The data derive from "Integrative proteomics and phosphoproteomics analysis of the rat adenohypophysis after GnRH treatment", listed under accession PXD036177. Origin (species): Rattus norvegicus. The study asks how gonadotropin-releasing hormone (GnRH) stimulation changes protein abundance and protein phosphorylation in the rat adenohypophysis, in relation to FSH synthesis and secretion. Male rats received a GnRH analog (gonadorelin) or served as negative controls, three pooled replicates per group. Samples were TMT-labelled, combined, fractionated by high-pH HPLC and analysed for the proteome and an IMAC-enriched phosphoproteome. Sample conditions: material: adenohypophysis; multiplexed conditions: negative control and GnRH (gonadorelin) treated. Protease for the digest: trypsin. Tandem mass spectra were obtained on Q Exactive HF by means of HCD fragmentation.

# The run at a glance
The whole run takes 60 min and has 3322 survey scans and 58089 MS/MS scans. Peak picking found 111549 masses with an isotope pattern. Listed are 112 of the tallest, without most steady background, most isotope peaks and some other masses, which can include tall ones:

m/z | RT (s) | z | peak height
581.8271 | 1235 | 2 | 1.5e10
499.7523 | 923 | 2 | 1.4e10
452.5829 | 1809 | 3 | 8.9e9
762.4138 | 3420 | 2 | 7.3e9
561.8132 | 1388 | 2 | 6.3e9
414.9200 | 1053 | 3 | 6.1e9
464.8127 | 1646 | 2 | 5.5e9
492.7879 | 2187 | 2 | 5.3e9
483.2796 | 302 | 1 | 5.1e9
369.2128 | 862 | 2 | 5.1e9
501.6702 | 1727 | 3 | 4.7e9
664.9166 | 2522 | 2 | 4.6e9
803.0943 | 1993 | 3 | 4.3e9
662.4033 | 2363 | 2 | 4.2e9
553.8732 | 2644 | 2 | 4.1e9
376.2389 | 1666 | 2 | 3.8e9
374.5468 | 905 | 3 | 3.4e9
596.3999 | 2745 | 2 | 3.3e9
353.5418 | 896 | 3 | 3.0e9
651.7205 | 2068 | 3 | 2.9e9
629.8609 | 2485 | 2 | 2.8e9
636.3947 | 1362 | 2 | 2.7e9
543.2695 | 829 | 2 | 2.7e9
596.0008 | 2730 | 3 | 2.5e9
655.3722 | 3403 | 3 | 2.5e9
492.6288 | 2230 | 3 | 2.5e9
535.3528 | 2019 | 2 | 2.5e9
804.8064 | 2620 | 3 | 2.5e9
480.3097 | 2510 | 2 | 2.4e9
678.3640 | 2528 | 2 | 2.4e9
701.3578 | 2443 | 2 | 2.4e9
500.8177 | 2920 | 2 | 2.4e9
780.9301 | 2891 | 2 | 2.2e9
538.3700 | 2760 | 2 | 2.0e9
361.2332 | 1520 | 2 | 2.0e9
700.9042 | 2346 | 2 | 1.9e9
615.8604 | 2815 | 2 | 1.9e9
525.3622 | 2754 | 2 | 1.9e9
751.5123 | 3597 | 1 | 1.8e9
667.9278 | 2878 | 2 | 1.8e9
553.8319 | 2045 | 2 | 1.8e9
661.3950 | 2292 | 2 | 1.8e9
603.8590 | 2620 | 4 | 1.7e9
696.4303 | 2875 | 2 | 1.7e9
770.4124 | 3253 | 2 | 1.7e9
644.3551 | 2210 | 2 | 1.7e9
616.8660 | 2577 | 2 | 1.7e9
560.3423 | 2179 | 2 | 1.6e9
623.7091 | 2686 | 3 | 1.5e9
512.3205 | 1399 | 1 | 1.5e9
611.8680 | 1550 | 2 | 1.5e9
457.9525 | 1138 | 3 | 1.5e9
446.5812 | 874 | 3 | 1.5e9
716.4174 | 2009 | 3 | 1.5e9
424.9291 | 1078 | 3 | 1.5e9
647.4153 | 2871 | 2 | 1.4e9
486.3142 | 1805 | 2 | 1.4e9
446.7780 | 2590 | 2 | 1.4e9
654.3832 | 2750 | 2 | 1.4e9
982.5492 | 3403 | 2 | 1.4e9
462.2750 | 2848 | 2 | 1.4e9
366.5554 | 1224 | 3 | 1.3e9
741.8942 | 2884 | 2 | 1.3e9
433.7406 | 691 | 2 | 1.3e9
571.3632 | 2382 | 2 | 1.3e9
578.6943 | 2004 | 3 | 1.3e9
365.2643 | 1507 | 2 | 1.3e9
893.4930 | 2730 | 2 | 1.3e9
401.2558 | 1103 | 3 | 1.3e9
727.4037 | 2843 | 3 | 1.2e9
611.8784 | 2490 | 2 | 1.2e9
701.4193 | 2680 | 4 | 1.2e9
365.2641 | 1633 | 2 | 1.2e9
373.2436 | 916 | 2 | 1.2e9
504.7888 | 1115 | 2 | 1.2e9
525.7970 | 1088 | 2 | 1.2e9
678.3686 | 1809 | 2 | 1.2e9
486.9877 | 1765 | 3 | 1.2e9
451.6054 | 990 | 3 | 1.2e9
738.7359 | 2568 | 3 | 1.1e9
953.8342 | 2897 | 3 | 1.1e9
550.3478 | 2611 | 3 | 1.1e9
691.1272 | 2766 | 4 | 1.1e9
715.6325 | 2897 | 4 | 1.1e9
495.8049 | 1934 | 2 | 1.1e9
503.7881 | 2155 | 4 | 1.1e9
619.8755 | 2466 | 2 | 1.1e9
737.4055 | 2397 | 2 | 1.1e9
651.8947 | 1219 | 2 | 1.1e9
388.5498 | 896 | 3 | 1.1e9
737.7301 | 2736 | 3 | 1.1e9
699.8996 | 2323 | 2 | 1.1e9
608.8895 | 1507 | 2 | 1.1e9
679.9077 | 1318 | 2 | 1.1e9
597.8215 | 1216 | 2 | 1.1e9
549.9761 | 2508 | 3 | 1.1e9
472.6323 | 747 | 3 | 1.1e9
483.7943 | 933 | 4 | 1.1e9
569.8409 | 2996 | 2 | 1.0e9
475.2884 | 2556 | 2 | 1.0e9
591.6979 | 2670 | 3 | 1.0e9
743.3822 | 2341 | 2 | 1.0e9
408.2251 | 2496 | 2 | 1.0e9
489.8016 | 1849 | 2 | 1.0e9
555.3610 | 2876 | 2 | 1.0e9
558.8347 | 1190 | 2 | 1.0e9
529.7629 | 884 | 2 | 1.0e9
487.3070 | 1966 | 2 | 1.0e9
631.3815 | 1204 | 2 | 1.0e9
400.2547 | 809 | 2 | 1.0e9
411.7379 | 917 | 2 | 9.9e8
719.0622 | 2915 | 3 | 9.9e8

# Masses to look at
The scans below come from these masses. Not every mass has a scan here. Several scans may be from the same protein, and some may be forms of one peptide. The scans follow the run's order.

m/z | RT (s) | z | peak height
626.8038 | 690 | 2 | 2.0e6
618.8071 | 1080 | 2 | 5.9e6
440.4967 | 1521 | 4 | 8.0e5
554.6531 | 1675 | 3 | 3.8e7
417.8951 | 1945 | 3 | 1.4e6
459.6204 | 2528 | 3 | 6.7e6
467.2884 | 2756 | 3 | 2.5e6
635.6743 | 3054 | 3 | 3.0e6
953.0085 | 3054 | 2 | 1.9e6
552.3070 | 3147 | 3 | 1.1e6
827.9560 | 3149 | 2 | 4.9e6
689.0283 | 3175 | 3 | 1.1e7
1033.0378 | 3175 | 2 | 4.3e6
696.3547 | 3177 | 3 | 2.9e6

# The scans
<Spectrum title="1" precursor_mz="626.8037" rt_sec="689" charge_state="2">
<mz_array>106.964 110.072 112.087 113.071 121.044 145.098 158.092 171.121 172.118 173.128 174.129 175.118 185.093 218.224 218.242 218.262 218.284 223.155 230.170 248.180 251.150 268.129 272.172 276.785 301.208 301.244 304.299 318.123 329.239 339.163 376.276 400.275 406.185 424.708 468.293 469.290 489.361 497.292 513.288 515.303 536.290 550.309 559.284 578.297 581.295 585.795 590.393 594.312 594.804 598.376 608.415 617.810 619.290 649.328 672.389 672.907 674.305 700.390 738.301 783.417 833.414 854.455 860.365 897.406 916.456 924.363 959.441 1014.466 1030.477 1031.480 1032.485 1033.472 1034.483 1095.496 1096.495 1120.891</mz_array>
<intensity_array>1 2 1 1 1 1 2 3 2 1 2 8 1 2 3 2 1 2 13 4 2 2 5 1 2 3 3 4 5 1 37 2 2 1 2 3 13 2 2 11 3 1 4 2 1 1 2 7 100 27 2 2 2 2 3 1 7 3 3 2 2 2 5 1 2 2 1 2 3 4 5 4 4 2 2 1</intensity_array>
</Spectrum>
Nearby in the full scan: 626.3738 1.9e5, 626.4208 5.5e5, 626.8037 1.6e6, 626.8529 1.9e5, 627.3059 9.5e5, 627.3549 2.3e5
Sequences that fit: {"[TMT6plex]-VADANM[Oxidation]AC[Carbamidomethyl]R": "probable"}
Source protein: Integrator complex subunit 1 (Ints1, F1M8D7)
Ions assigned: {"594.804": "parent-CH4SO 2+", "230.170": "cleaved tag", "515.303": "b3", "175.118": "y1", "674.305": "y6-CH4SO", "860.365": "y8-CH4SO", "329.239": "b1", "318.123": "y2-NH3", "738.301": "y6", "301.244": "a1", "700.390": "b5", "672.389": "a5", "400.275": "b2", "924.363": "y8", "854.455": "b7-CH4SO", "158.092": "y1-NH3", "497.292": "b3-H2O", "406.185": "y3", "783.417": "b6-CH4SO", "112.087": "immonium R-NH3"}

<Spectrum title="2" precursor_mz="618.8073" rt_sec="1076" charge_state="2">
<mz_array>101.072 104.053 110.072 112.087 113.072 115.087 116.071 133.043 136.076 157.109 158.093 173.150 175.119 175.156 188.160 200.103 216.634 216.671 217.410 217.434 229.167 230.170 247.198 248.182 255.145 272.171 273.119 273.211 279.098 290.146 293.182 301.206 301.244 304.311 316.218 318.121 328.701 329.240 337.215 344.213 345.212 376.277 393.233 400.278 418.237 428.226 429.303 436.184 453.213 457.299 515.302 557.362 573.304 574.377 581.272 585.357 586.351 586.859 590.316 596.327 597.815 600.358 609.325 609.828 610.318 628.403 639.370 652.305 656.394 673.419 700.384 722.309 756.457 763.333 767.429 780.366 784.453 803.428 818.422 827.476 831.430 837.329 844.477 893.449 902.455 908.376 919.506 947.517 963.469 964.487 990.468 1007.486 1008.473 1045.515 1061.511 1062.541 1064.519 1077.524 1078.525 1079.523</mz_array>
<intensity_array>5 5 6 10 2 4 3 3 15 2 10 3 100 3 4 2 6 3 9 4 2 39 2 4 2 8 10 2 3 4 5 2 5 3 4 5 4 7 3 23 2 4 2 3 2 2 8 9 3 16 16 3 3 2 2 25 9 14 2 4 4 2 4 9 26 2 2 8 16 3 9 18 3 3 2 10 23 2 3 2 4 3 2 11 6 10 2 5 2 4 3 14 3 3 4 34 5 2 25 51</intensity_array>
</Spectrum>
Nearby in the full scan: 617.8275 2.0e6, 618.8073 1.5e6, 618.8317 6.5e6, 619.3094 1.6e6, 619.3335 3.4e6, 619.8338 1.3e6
Compared with scan 1, this peptide measures about 15.99 Da lighter. Recurring here: that scan's b1, b2, b3, b5 and y1. Shifted by that mass: scan 1's y6 to 722.309, y8 to 908.376.
Sequences that fit: {"[TMT6plex]-VADANMAC[Carbamidomethyl]R": "secure"}
Source protein: Integrator complex subunit 1 (Ints1, F1M8D7)
Ions assigned: {"175.119": "y1", "230.170": "cleaved tag", "722.309": "y6", "515.302": "b3", "112.087": "immonium R-NH3", "158.093": "y1-NH3", "908.376": "y8", "700.384": "b5", "586.351": "b4", "329.240": "b1", "902.455": "b7", "318.121": "y2-NH3", "301.244": "a1", "104.053": "immonium M", "831.430": "b6", "837.329": "y7", "133.043": "immonium C(cam)", "400.278": "b2", "157.109": "y1-H2O", "803.428": "a6"}

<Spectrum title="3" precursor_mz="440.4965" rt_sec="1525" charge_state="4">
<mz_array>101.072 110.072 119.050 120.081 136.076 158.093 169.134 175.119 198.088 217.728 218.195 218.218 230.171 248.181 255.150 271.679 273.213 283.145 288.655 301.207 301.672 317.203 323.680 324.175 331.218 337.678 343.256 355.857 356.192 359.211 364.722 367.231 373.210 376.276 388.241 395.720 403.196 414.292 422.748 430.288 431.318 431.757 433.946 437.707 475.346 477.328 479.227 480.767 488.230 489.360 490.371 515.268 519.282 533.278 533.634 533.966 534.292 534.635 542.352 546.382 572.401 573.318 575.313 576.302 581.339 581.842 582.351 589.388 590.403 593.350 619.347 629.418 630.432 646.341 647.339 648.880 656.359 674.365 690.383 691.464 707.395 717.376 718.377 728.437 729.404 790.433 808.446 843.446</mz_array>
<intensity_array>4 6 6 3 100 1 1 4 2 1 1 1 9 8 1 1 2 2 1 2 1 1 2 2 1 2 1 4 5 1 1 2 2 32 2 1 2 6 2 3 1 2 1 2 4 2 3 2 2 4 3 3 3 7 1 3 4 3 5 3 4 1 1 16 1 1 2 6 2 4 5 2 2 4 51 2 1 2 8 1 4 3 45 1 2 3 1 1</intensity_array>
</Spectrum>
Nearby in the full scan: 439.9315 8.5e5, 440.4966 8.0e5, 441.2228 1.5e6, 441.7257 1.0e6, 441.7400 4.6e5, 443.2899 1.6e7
Sequences that fit: {"[TMT6plex]-SHGYMSTPPPVK[TMT6plex]": "favoured"}
Source protein: Protein FAM210A (Fam210a, Q5XIJ4), if the peptide is right
Ions assigned: {"136.076": "immonium Y", "376.276": "y1", "230.171": "cleaved tag", "110.072": "immonium H", "572.401": "y3", "475.346": "y2", "337.678": "b4 2+", "437.707": "b6-H2O 2+", "488.230": "b7-H2O 2+", "403.196": "b5 2+", "317.203": "b1"}

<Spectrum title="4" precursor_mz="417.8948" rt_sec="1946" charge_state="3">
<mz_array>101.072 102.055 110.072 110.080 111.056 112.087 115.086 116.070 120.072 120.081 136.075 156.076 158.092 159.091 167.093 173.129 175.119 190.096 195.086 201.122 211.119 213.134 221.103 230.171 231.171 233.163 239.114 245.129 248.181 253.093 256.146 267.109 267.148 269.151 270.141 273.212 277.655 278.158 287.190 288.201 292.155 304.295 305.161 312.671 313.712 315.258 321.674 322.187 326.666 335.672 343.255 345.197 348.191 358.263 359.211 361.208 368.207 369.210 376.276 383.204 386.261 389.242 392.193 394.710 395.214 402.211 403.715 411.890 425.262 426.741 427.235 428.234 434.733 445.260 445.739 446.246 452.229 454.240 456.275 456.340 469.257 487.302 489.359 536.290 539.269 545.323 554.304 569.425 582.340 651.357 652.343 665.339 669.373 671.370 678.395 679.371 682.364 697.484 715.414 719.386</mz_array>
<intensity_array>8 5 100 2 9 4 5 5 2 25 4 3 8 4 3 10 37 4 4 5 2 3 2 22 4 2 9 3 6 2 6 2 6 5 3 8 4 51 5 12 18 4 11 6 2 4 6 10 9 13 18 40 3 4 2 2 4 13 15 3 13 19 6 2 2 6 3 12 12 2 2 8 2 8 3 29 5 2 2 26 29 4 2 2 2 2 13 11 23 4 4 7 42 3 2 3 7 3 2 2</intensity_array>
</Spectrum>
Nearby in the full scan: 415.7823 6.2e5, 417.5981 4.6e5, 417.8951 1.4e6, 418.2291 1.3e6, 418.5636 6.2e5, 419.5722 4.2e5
Sequences that fit: {"[TMT6plex]-DTHSLFFR": "secure"}
Source protein: Dolichyl-diphosphooligosaccharide--protein glycosyltransferase 48 kDa subunit (Ddost, Q641Y0)
Ions assigned: {"110.072": "immonium H", "669.373": "y5", "345.197": "b1", "175.119": "y1", "446.246": "b2", "469.257": "y3", "120.081": "immonium F", "582.340": "y4", "230.171": "cleaved tag", "292.155": "b3 2+", "335.672": "b4 2+", "411.890": "parent-H2O 3+", "305.161": "y2-NH3", "322.187": "y2", "173.129": "SL-CO internal", "239.114": "TH internal", "326.666": "b4-H2O 2+", "428.234": "b2-H2O", "158.092": "y1-NH3", "452.229": "y3-NH3", "201.122": "SL internal", "112.087": "immonium R-NH3", "651.357": "y5-H2O", "231.171": "cleaved tag 13C", "652.343": "y5-NH3", "383.204": "b5-H2O 2+", "348.191": "SLF internal", "403.715": "y6 2+", "211.119": "TH-CO internal", "395.214": "y6-H2O 2+ 13C", "394.710": "y6-H2O 2+", "221.103": "TH-H2O internal", "454.240": "y7 2+"}
Likely co-fragmented peptide: [TMT6plex]-ILLQEHIR, 3+, precursor 417.60. Ions: y2 288.201, y3 425.262, b2 456.340, y4 554.304, b3 569.425, y5 682.364, b4 697.484

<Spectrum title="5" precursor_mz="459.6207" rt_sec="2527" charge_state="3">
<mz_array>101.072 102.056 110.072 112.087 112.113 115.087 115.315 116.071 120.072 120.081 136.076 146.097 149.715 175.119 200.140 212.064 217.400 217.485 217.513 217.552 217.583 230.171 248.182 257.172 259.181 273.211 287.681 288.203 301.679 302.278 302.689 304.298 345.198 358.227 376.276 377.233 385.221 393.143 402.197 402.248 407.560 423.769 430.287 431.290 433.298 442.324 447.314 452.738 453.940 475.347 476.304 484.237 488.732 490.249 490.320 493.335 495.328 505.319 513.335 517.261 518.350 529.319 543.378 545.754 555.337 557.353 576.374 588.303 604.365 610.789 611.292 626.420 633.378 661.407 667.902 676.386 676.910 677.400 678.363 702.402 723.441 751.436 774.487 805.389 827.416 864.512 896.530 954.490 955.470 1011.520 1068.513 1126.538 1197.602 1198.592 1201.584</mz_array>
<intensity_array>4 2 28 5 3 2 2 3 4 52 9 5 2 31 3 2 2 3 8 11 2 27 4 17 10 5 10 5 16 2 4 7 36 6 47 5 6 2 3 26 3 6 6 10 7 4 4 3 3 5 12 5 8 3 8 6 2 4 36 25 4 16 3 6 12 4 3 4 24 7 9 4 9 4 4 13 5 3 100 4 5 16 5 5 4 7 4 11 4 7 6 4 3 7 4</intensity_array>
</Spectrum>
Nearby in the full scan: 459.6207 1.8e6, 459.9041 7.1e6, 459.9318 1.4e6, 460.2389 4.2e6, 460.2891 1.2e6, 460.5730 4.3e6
Sequences that fit: {"[TMT6plex]-FVQFIHK[TMT6plex]": "secure"}
Source protein: Integrator complex subunit 1 (Ints1, F1M8D7)
Ions assigned: {"120.081": "immonium F", "376.276": "y1", "513.335": "y2", "110.072": "immonium H", "230.171": "cleaved tag", "604.365": "b3", "257.172": "y2 2+", "751.436": "b4", "476.304": "b2", "864.512": "b5", "723.441": "a4", "377.233": "b1", "626.420": "y3", "101.072": "immonium Q", "576.374": "a3", "453.940": "parent-NH3 3+", "495.328": "y2-H2O"}
Likely co-fragmented peptide: [TMT6plex]-LDPFADGGK[TMT6plex], 3+, precursor 459.93. Ions: y2 433.298, y3 490.320, b3 555.337, y5 676.386, b4 702.402

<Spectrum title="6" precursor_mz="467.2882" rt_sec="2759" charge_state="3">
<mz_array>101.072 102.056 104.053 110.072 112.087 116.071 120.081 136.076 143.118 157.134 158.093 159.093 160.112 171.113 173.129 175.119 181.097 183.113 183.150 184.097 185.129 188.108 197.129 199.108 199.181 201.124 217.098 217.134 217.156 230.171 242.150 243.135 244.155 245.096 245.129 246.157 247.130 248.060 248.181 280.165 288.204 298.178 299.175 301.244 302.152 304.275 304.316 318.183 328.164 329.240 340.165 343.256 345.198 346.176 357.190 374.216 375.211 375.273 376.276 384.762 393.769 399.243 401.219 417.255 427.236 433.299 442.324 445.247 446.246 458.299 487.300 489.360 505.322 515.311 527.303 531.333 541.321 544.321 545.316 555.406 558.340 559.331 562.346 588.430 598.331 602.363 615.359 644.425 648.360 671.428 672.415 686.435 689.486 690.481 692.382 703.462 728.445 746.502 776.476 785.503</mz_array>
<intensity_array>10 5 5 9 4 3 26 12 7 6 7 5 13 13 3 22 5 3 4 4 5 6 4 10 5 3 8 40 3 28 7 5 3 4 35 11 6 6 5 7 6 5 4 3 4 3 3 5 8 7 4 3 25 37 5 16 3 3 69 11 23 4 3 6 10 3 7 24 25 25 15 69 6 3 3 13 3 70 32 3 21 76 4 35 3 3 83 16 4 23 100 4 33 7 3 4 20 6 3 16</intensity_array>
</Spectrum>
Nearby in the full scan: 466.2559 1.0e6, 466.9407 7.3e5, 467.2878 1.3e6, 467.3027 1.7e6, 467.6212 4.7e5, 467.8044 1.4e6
Sequences that fit: {"[TMT6plex]-N[Deamidated]TLLIAGLQAR": "secure"}
Source protein: Dolichyl-diphosphooligosaccharide--protein glycosyltransferase 48 kDa subunit (Ddost, Q641Y0)
Ions assigned: {"672.415": "b4", "615.359": "y6", "559.331": "b3", "544.321": "y5", "230.171": "cleaved tag", "345.198": "b1", "446.246": "b2", "175.119": "y1", "728.445": "y7", "374.216": "y3", "785.503": "b5", "487.300": "y4", "531.333": "a3", "246.157": "y2", "101.072": "immonium Q", "242.150": "IAG internal", "158.093": "y1-NH3", "357.190": "y3-NH3", "299.175": "GLQ internal", "112.087": "immonium R-NH3", "541.321": "b3-H2O", "244.155": "y4 2+", "598.331": "y6-NH3"}

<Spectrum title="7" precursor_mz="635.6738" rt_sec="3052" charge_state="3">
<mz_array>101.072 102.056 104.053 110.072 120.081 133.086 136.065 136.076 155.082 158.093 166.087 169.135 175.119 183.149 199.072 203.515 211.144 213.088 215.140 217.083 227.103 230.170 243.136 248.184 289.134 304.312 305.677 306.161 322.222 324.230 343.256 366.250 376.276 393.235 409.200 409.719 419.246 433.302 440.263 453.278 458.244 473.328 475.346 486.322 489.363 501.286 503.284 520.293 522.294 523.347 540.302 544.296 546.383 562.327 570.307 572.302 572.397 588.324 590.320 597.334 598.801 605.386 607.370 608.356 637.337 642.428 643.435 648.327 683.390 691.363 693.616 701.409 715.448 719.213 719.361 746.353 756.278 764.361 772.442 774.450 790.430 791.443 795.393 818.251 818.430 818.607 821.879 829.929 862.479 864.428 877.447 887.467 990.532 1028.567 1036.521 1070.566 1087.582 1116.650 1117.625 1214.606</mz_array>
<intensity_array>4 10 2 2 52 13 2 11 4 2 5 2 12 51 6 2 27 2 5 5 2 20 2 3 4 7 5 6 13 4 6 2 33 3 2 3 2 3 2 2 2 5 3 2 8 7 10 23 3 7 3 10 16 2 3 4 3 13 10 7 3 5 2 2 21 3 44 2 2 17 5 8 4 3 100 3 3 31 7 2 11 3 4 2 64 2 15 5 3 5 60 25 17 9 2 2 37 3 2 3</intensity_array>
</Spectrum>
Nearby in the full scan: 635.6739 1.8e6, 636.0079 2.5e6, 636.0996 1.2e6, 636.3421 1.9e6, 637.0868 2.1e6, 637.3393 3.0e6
Sequences that fit: {"[TMT6plex]-LC[Carbamidomethyl]SEVPILEDTLMR": "secure"}
Source protein: Integrator complex subunit 1 (Ints1, F1M8D7)
Ions assigned: {"719.361": "b4", "818.430": "b5", "877.447": "y7", "183.149": "PI-CO internal", "1087.582": "y9", "764.361": "y6", "211.144": "PI internal", "520.293": "y4", "230.170": "cleaved tag", "990.532": "y8", "691.363": "a4", "175.119": "y1", "790.430": "a5", "590.320": "b3", "503.284": "b2", "544.296": "y9 2+", "102.056": "immonium E", "1028.567": "b7", "306.161": "y2", "343.256": "b1", "199.072": "SE-H2O internal", "215.140": "TL internal", "217.083": "SE internal", "324.230": "PIL internal", "289.134": "y2-NH3", "746.353": "y6-H2O", "158.093": "y1-NH3", "419.246": "y3", "243.136": "LE internal", "1070.566": "y9-NH3", "562.327": "a3", "104.053": "immonium M"}

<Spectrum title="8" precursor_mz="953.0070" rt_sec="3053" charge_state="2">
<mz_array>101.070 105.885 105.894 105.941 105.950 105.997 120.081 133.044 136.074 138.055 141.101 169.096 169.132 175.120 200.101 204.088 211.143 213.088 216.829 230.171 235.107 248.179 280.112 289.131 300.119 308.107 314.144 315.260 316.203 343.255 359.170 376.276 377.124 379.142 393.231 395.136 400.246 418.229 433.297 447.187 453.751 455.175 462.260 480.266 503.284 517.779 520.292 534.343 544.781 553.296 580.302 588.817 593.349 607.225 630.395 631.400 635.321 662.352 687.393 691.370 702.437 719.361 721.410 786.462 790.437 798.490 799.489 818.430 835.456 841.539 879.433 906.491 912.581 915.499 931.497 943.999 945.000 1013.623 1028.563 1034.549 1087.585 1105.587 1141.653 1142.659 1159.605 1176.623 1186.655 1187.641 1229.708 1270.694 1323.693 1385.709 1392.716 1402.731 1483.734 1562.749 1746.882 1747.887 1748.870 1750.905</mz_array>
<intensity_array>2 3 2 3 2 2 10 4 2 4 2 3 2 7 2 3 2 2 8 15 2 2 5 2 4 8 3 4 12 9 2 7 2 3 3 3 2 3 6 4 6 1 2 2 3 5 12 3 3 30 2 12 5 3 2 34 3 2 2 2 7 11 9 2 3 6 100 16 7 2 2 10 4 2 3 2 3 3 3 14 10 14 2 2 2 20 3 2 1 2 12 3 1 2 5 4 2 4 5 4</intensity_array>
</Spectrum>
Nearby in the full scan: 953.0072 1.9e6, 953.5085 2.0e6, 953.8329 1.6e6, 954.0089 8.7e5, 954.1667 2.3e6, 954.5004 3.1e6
The same neutral mass as scan 7, at another charge and at about the same time. Recurring here: scan 7's b1, b2, b4, b5, b7, y1, y4 and y9.
Sequences that fit: {"[TMT6plex]-LC[Carbamidomethyl]SEVPILEDTLMR": "secure"}
Source protein: Integrator complex subunit 1 (Ints1, F1M8D7)
Ions assigned: {"818.430": "b5", "230.171": "cleaved tag", "520.292": "y4", "719.361": "b4", "1087.585": "y9", "343.255": "b1", "175.120": "y1", "315.260": "a1", "133.044": "immonium C(cam)", "1562.749": "y13", "1385.709": "b10", "1028.563": "b7", "635.321": "y5", "503.284": "b2", "1186.655": "y10", "790.437": "a5", "943.999": "parent-H2O 2+", "1402.731": "y12", "691.370": "a4", "289.131": "y2-NH3", "1270.694": "b9", "1141.653": "b8"}
Likely co-fragmented peptide: [TMT6plex]-YSIQNAQAAFC[Carbamidomethyl]FSETIPAPTGK[TMT6plex], 3+, precursor 953.83. Ions: y1 376.276, y2 433.297, b2 480.266, y3 534.343, b3 593.349, y4 631.400, y5 702.437, b4 721.410, y6 799.489, b5 835.456, b6 906.491, y8 1013.623, b7 1034.549, b8 1105.587, y9 1142.659, b9 1176.623, b10 1323.693

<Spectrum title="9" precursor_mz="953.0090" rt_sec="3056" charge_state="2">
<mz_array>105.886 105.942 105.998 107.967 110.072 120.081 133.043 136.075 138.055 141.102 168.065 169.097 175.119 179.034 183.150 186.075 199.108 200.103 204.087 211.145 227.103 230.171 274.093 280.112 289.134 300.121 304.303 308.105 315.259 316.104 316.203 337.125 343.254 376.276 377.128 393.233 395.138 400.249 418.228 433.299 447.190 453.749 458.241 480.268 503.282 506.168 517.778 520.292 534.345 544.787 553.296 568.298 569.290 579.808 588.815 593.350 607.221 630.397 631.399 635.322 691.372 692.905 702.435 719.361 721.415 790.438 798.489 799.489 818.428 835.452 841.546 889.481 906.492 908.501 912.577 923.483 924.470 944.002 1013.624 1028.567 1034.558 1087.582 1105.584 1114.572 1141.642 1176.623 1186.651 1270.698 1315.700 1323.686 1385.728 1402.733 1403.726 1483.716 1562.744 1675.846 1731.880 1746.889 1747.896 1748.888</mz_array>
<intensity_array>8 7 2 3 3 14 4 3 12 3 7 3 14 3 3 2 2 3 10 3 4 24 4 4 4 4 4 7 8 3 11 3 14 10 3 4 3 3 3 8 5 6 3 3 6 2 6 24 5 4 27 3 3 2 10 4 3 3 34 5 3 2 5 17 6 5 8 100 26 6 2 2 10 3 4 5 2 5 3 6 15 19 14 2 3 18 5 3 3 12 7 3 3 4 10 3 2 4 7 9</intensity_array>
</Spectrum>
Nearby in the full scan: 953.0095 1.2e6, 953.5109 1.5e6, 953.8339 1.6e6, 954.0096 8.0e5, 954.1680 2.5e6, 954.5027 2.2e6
The same neutral mass as scan 7, in a different charge state and at about the same time. Shared peaks include scan 7's b1, b2, b4, b5, b7, y1, y4 and y9.
Sequences that fit: {"[TMT6plex]-LC[Carbamidomethyl]SEVPILEDTLMR": "secure"}
Source protein: Integrator complex subunit 1 (Ints1, F1M8D7)
Ions assigned: {"818.428": "b5", "230.171": "cleaved tag", "520.292": "y4", "1087.582": "y9", "719.361": "b4", "343.254": "b1", "175.119": "y1", "1562.744": "y13", "315.259": "a1", "1385.728": "b10", "1028.567": "b7", "503.282": "b2", "635.322": "y5", "944.002": "parent-H2O 2+", "1186.651": "y10", "790.438": "a5", "289.134": "y2-NH3", "133.043": "immonium C(cam)", "1315.700": "y11", "1141.642": "b8", "1403.726": "y12 13C", "1402.733": "y12", "1270.698": "b9", "568.298": "PILED internal"}
Likely co-fragmented peptide: [TMT6plex]-YSIQNAQAAFC[Carbamidomethyl]FSETIPAPTGK[TMT6plex], 3+, precursor 953.83. Ions: y1 376.276, y2 433.299, b2 480.268, y3 534.345, b3 593.350, y4 631.399, y5 702.435, y6 799.489, b5 835.452, b6 906.492, y7 912.577, y8 1013.624, b8 1105.584, b9 1176.623, b10 1323.686, b11 1483.716

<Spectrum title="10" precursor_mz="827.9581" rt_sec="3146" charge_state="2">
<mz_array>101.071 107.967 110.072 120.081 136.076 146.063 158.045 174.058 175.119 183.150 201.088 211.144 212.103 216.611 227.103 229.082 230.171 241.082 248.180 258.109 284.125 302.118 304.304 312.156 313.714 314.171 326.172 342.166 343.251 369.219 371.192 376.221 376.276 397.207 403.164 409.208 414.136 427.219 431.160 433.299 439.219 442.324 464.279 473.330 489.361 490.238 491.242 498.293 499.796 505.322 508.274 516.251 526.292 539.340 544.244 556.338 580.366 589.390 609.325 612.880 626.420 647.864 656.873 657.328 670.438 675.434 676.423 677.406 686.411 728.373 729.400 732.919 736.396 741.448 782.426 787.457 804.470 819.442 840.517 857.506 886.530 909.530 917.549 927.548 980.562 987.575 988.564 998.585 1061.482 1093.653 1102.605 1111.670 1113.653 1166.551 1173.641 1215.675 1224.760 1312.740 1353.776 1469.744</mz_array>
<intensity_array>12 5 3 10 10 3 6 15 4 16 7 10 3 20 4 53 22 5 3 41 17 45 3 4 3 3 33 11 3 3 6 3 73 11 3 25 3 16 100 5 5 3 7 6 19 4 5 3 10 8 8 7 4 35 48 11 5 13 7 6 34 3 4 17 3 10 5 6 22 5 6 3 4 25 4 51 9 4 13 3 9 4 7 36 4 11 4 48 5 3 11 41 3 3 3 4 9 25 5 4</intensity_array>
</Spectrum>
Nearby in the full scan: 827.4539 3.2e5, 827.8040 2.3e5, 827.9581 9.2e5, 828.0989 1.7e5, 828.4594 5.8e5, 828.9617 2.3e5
Sequences that fit: {"[Acetyl]-MQEIIASVDHIK[TMT6plex]": "secure"}
Source protein: Cleavage and polyadenylation specificity factor subunit 4 (Cpsf4, Q5FVR7)
Ions assigned: {"431.160": "b3", "376.276": "y1", "998.585": "y7", "544.244": "b4", "302.118": "b2", "258.109": "QE internal", "1111.670": "y8", "927.548": "y6", "626.420": "y3", "741.448": "y4", "230.171": "cleaved tag", "489.361": "y2", "657.328": "b5", "174.058": "b1", "840.517": "y5", "101.071": "immonium Q", "556.338": "y8 2+", "499.796": "y7 2+", "1224.760": "y9", "464.279": "y6 2+", "516.251": "a4", "371.192": "QEI internal", "612.880": "y9 2+", "677.406": "y10 2+", "728.373": "b6", "819.442": "parent-NH3 2+", "909.530": "y6-H2O", "146.063": "a1", "732.919": "y11-NH3 2+", "1166.551": "b10", "110.072": "immonium H", "1093.653": "y8-H2O", "414.136": "b3-NH3", "403.164": "a3"}
Likely co-fragmented peptide: [TMT6plex]-VLFPGNSTQYNILEGLEK[TMT6plex], 3+, precursor 827.47. Ions: b2 442.324, y2 505.322, b3 589.390, y5 804.470, b6 857.506, y6 917.549, b9 1173.641

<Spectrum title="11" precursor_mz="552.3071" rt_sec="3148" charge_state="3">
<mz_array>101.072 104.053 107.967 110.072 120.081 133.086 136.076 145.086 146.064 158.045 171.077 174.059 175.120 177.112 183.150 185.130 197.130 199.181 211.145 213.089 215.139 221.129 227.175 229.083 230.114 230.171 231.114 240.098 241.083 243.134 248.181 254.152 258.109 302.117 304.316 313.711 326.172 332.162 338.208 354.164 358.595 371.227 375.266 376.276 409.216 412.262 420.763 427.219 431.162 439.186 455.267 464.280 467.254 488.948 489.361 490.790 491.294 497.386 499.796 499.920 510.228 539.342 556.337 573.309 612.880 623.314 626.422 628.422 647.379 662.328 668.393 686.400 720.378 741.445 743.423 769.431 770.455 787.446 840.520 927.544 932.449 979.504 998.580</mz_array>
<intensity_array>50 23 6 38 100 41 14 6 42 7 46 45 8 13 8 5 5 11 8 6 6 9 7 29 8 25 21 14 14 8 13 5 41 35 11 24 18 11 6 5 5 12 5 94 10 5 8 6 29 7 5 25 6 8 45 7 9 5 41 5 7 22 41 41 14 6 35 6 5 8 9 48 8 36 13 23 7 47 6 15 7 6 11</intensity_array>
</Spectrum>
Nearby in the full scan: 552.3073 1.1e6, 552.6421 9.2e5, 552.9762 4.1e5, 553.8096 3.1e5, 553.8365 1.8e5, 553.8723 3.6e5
Same neutral mass as scan 10, in a different charge state and at about the same time. Recurring here: that scan's y4, y5, y6, y6 2+, y7, y7 2+, y8 2+ and y9 2+.
Sequences that fit: {"[Acetyl]-MQEIIASVDHIK[TMT6plex]": "secure"}
Source protein: Cleavage and polyadenylation specificity factor subunit 4 (Cpsf4, Q5FVR7)
Ions assigned: {"376.276": "y1", "101.072": "immonium Q", "174.059": "b1", "489.361": "y2", "146.064": "a1", "258.109": "QE internal", "499.796": "y7 2+", "556.337": "y8 2+", "110.072": "immonium H", "741.445": "y4", "626.422": "y3", "302.117": "b2", "431.162": "b3", "464.280": "y6 2+", "230.171": "cleaved tag", "313.711": "y3 2+", "104.053": "immonium M", "927.544": "y6", "240.098": "QE-H2O internal", "612.880": "y9 2+", "371.227": "y4 2+", "998.580": "y7", "199.181": "II-CO internal", "668.393": "y10-H2O 2+", "420.763": "y5 2+", "243.134": "EI internal", "230.114": "QE-CO internal", "227.175": "II internal", "490.790": "y7-H2O 2+", "215.139": "EI-CO internal", "840.520": "y5", "185.130": "IA internal", "455.267": "y6-H2O 2+"}

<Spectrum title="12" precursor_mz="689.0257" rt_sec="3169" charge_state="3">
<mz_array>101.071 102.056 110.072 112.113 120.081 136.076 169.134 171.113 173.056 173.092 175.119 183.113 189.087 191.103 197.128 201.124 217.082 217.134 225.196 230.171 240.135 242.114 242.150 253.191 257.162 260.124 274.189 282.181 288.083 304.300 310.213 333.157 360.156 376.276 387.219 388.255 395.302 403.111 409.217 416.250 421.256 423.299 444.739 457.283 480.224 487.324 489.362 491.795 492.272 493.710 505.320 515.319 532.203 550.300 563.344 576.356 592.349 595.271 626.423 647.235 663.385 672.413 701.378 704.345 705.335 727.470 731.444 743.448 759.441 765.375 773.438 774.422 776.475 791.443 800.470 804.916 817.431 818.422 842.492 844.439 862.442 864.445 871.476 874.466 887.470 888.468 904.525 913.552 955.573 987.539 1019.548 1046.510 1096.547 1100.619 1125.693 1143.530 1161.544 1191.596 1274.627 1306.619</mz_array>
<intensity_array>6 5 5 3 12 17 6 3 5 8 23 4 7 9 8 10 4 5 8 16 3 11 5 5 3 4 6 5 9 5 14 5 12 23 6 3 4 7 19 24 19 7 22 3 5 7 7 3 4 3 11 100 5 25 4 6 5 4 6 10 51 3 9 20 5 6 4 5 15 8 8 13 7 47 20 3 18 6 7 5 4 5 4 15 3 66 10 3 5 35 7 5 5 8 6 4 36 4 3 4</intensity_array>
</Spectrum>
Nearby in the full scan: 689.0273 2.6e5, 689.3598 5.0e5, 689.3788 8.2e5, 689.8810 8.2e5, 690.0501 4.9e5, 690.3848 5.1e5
Sequences that fit: {"[TMT6plex]-WVPFDGDDIQLEFVR": "secure"}
Source protein: Dolichyl-diphosphooligosaccharide--protein glycosyltransferase 48 kDa subunit (Ddost, Q641Y0)
Ions assigned: {"515.319": "b2", "663.385": "y5", "791.443": "y6", "1161.544": "b8", "550.300": "y4", "416.250": "b1", "175.119": "y1", "421.256": "y3", "230.171": "cleaved tag", "759.441": "b4", "874.466": "b5", "774.422": "y6-NH3", "360.156": "PFD internal", "120.081": "immonium F", "904.525": "y7", "647.235": "PFDGDD internal", "288.083": "DGD internal", "773.438": "y6-H2O", "197.128": "VP internal", "1019.548": "y8", "487.324": "a2", "403.111": "DGDD internal", "101.071": "immonium Q", "169.134": "VP-CO internal", "274.189": "y2", "387.219": "y6-H2O 2+", "173.056": "DG internal", "1046.510": "b7", "242.150": "IQ internal", "102.056": "immonium E", "532.203": "PFDGD internal", "1143.530": "b8-H2O", "1191.596": "y10", "731.444": "a4", "1306.619": "y11", "257.162": "y2-NH3", "388.255": "a1", "1274.627": "b9"}

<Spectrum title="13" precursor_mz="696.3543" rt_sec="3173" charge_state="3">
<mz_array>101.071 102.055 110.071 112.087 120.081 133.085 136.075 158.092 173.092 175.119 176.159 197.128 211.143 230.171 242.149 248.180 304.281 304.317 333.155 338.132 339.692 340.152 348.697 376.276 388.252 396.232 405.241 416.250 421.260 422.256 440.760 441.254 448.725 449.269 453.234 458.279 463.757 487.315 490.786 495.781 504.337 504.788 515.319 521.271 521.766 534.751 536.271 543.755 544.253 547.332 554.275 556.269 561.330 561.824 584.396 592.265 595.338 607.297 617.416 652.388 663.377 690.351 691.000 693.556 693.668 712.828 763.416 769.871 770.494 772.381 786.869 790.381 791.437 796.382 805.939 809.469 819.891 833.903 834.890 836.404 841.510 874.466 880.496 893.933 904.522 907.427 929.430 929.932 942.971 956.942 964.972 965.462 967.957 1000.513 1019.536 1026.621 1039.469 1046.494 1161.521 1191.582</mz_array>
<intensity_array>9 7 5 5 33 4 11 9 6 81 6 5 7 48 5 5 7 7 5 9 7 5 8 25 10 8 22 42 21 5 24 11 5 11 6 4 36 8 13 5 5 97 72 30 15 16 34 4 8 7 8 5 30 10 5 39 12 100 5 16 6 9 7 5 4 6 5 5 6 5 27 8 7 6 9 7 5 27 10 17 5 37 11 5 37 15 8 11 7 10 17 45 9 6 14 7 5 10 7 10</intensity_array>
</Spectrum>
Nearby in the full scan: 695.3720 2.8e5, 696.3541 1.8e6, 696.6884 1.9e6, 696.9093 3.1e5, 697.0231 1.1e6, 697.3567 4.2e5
Sequences that fit: unidentified

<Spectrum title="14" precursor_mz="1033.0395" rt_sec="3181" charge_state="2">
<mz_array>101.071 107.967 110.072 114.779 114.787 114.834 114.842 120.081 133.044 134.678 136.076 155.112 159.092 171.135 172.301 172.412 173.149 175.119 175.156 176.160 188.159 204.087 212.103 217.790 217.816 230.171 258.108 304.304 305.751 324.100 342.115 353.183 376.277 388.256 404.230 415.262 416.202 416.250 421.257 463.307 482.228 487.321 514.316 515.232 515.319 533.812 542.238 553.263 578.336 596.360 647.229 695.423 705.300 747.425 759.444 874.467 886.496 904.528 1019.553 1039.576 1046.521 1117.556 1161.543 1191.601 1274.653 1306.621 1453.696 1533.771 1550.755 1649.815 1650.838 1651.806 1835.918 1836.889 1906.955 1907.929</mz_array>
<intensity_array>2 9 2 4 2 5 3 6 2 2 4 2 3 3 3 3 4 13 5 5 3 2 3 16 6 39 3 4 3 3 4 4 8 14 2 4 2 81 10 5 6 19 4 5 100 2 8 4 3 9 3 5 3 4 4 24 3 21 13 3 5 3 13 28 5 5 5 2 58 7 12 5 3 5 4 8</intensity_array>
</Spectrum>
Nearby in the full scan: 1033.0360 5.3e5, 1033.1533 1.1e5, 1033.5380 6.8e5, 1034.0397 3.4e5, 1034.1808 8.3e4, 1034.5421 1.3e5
The same neutral mass as scan 12, in a different charge state and at about the same time. Recurring here: that scan's b7, b8, y1, y3, y7, y8, y10 and y11.
Sequences that fit: {"[TMT6plex]-WVPFDGDDIQLEFVR": "secure"}
Source protein: Dolichyl-diphosphooligosaccharide--protein glycosyltransferase 48 kDa subunit (Ddost, Q641Y0)
Ions assigned: {"515.319": "b2", "416.250": "b1", "1550.755": "y13", "230.171": "cleaved tag", "1191.601": "y10", "874.467": "b5", "904.528": "y7", "487.321": "a2", "388.256": "a1", "1161.543": "b8", "1019.553": "y8", "175.119": "y1", "421.257": "y3", "1649.815": "y14", "120.081": "immonium F", "1453.696": "y12", "1306.621": "y11", "1046.521": "b7", "759.444": "b4", "159.092": "immonium W", "647.229": "PFDGDD internal", "1117.556": "y9-NH3", "404.230": "y3-NH3", "101.071": "immonium Q"}

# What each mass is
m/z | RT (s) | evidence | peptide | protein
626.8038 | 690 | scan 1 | [TMT6plex]-VADANM[Oxidation]AC[Carbamidomethyl]R | Ints1
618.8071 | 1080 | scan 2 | [TMT6plex]-VADANMAC[Carbamidomethyl]R | Ints1
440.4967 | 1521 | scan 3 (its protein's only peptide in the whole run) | [TMT6plex]-SHGYMSTPPPVK[TMT6plex] (uncertain) | Fam210a, if the peptide is right (rests on one peptide)
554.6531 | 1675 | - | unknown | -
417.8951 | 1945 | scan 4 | [TMT6plex]-DTHSLFFR | Ddost
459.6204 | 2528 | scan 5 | [TMT6plex]-FVQFIHK[TMT6plex] | Ints1
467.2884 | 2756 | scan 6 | [TMT6plex]-N[Deamidated]TLLIAGLQAR | Ddost
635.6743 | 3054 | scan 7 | [TMT6plex]-LC[Carbamidomethyl]SEVPILEDTLMR | Ints1
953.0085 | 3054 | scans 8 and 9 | [TMT6plex]-LC[Carbamidomethyl]SEVPILEDTLMR | Ints1
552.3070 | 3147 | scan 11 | [Acetyl]-MQEIIASVDHIK[TMT6plex] | Cpsf4
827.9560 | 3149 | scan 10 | [Acetyl]-MQEIIASVDHIK[TMT6plex] | Cpsf4
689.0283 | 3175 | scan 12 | [TMT6plex]-WVPFDGDDIQLEFVR | Ddost
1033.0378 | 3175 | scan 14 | [TMT6plex]-WVPFDGDDIQLEFVR | Ddost
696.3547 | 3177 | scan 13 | unknown | -

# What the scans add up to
- Scans 1, 2, 5, 7, 8 and 9: 3 peptides of Integrator complex subunit 1 (Ints1, F1M8D7). These scans cover residues 671-684, 1890-1898 and 1990-1996 of its 2221 residues.
- Scans 4, 6, 12 and 14: 3 peptides of Dolichyl-diphosphooligosaccharide--protein glycosyltransferase 48 kDa subunit (Ddost, Q641Y0). These scans cover residues 43-50, 225-235 and 330-344 of its 441 residues.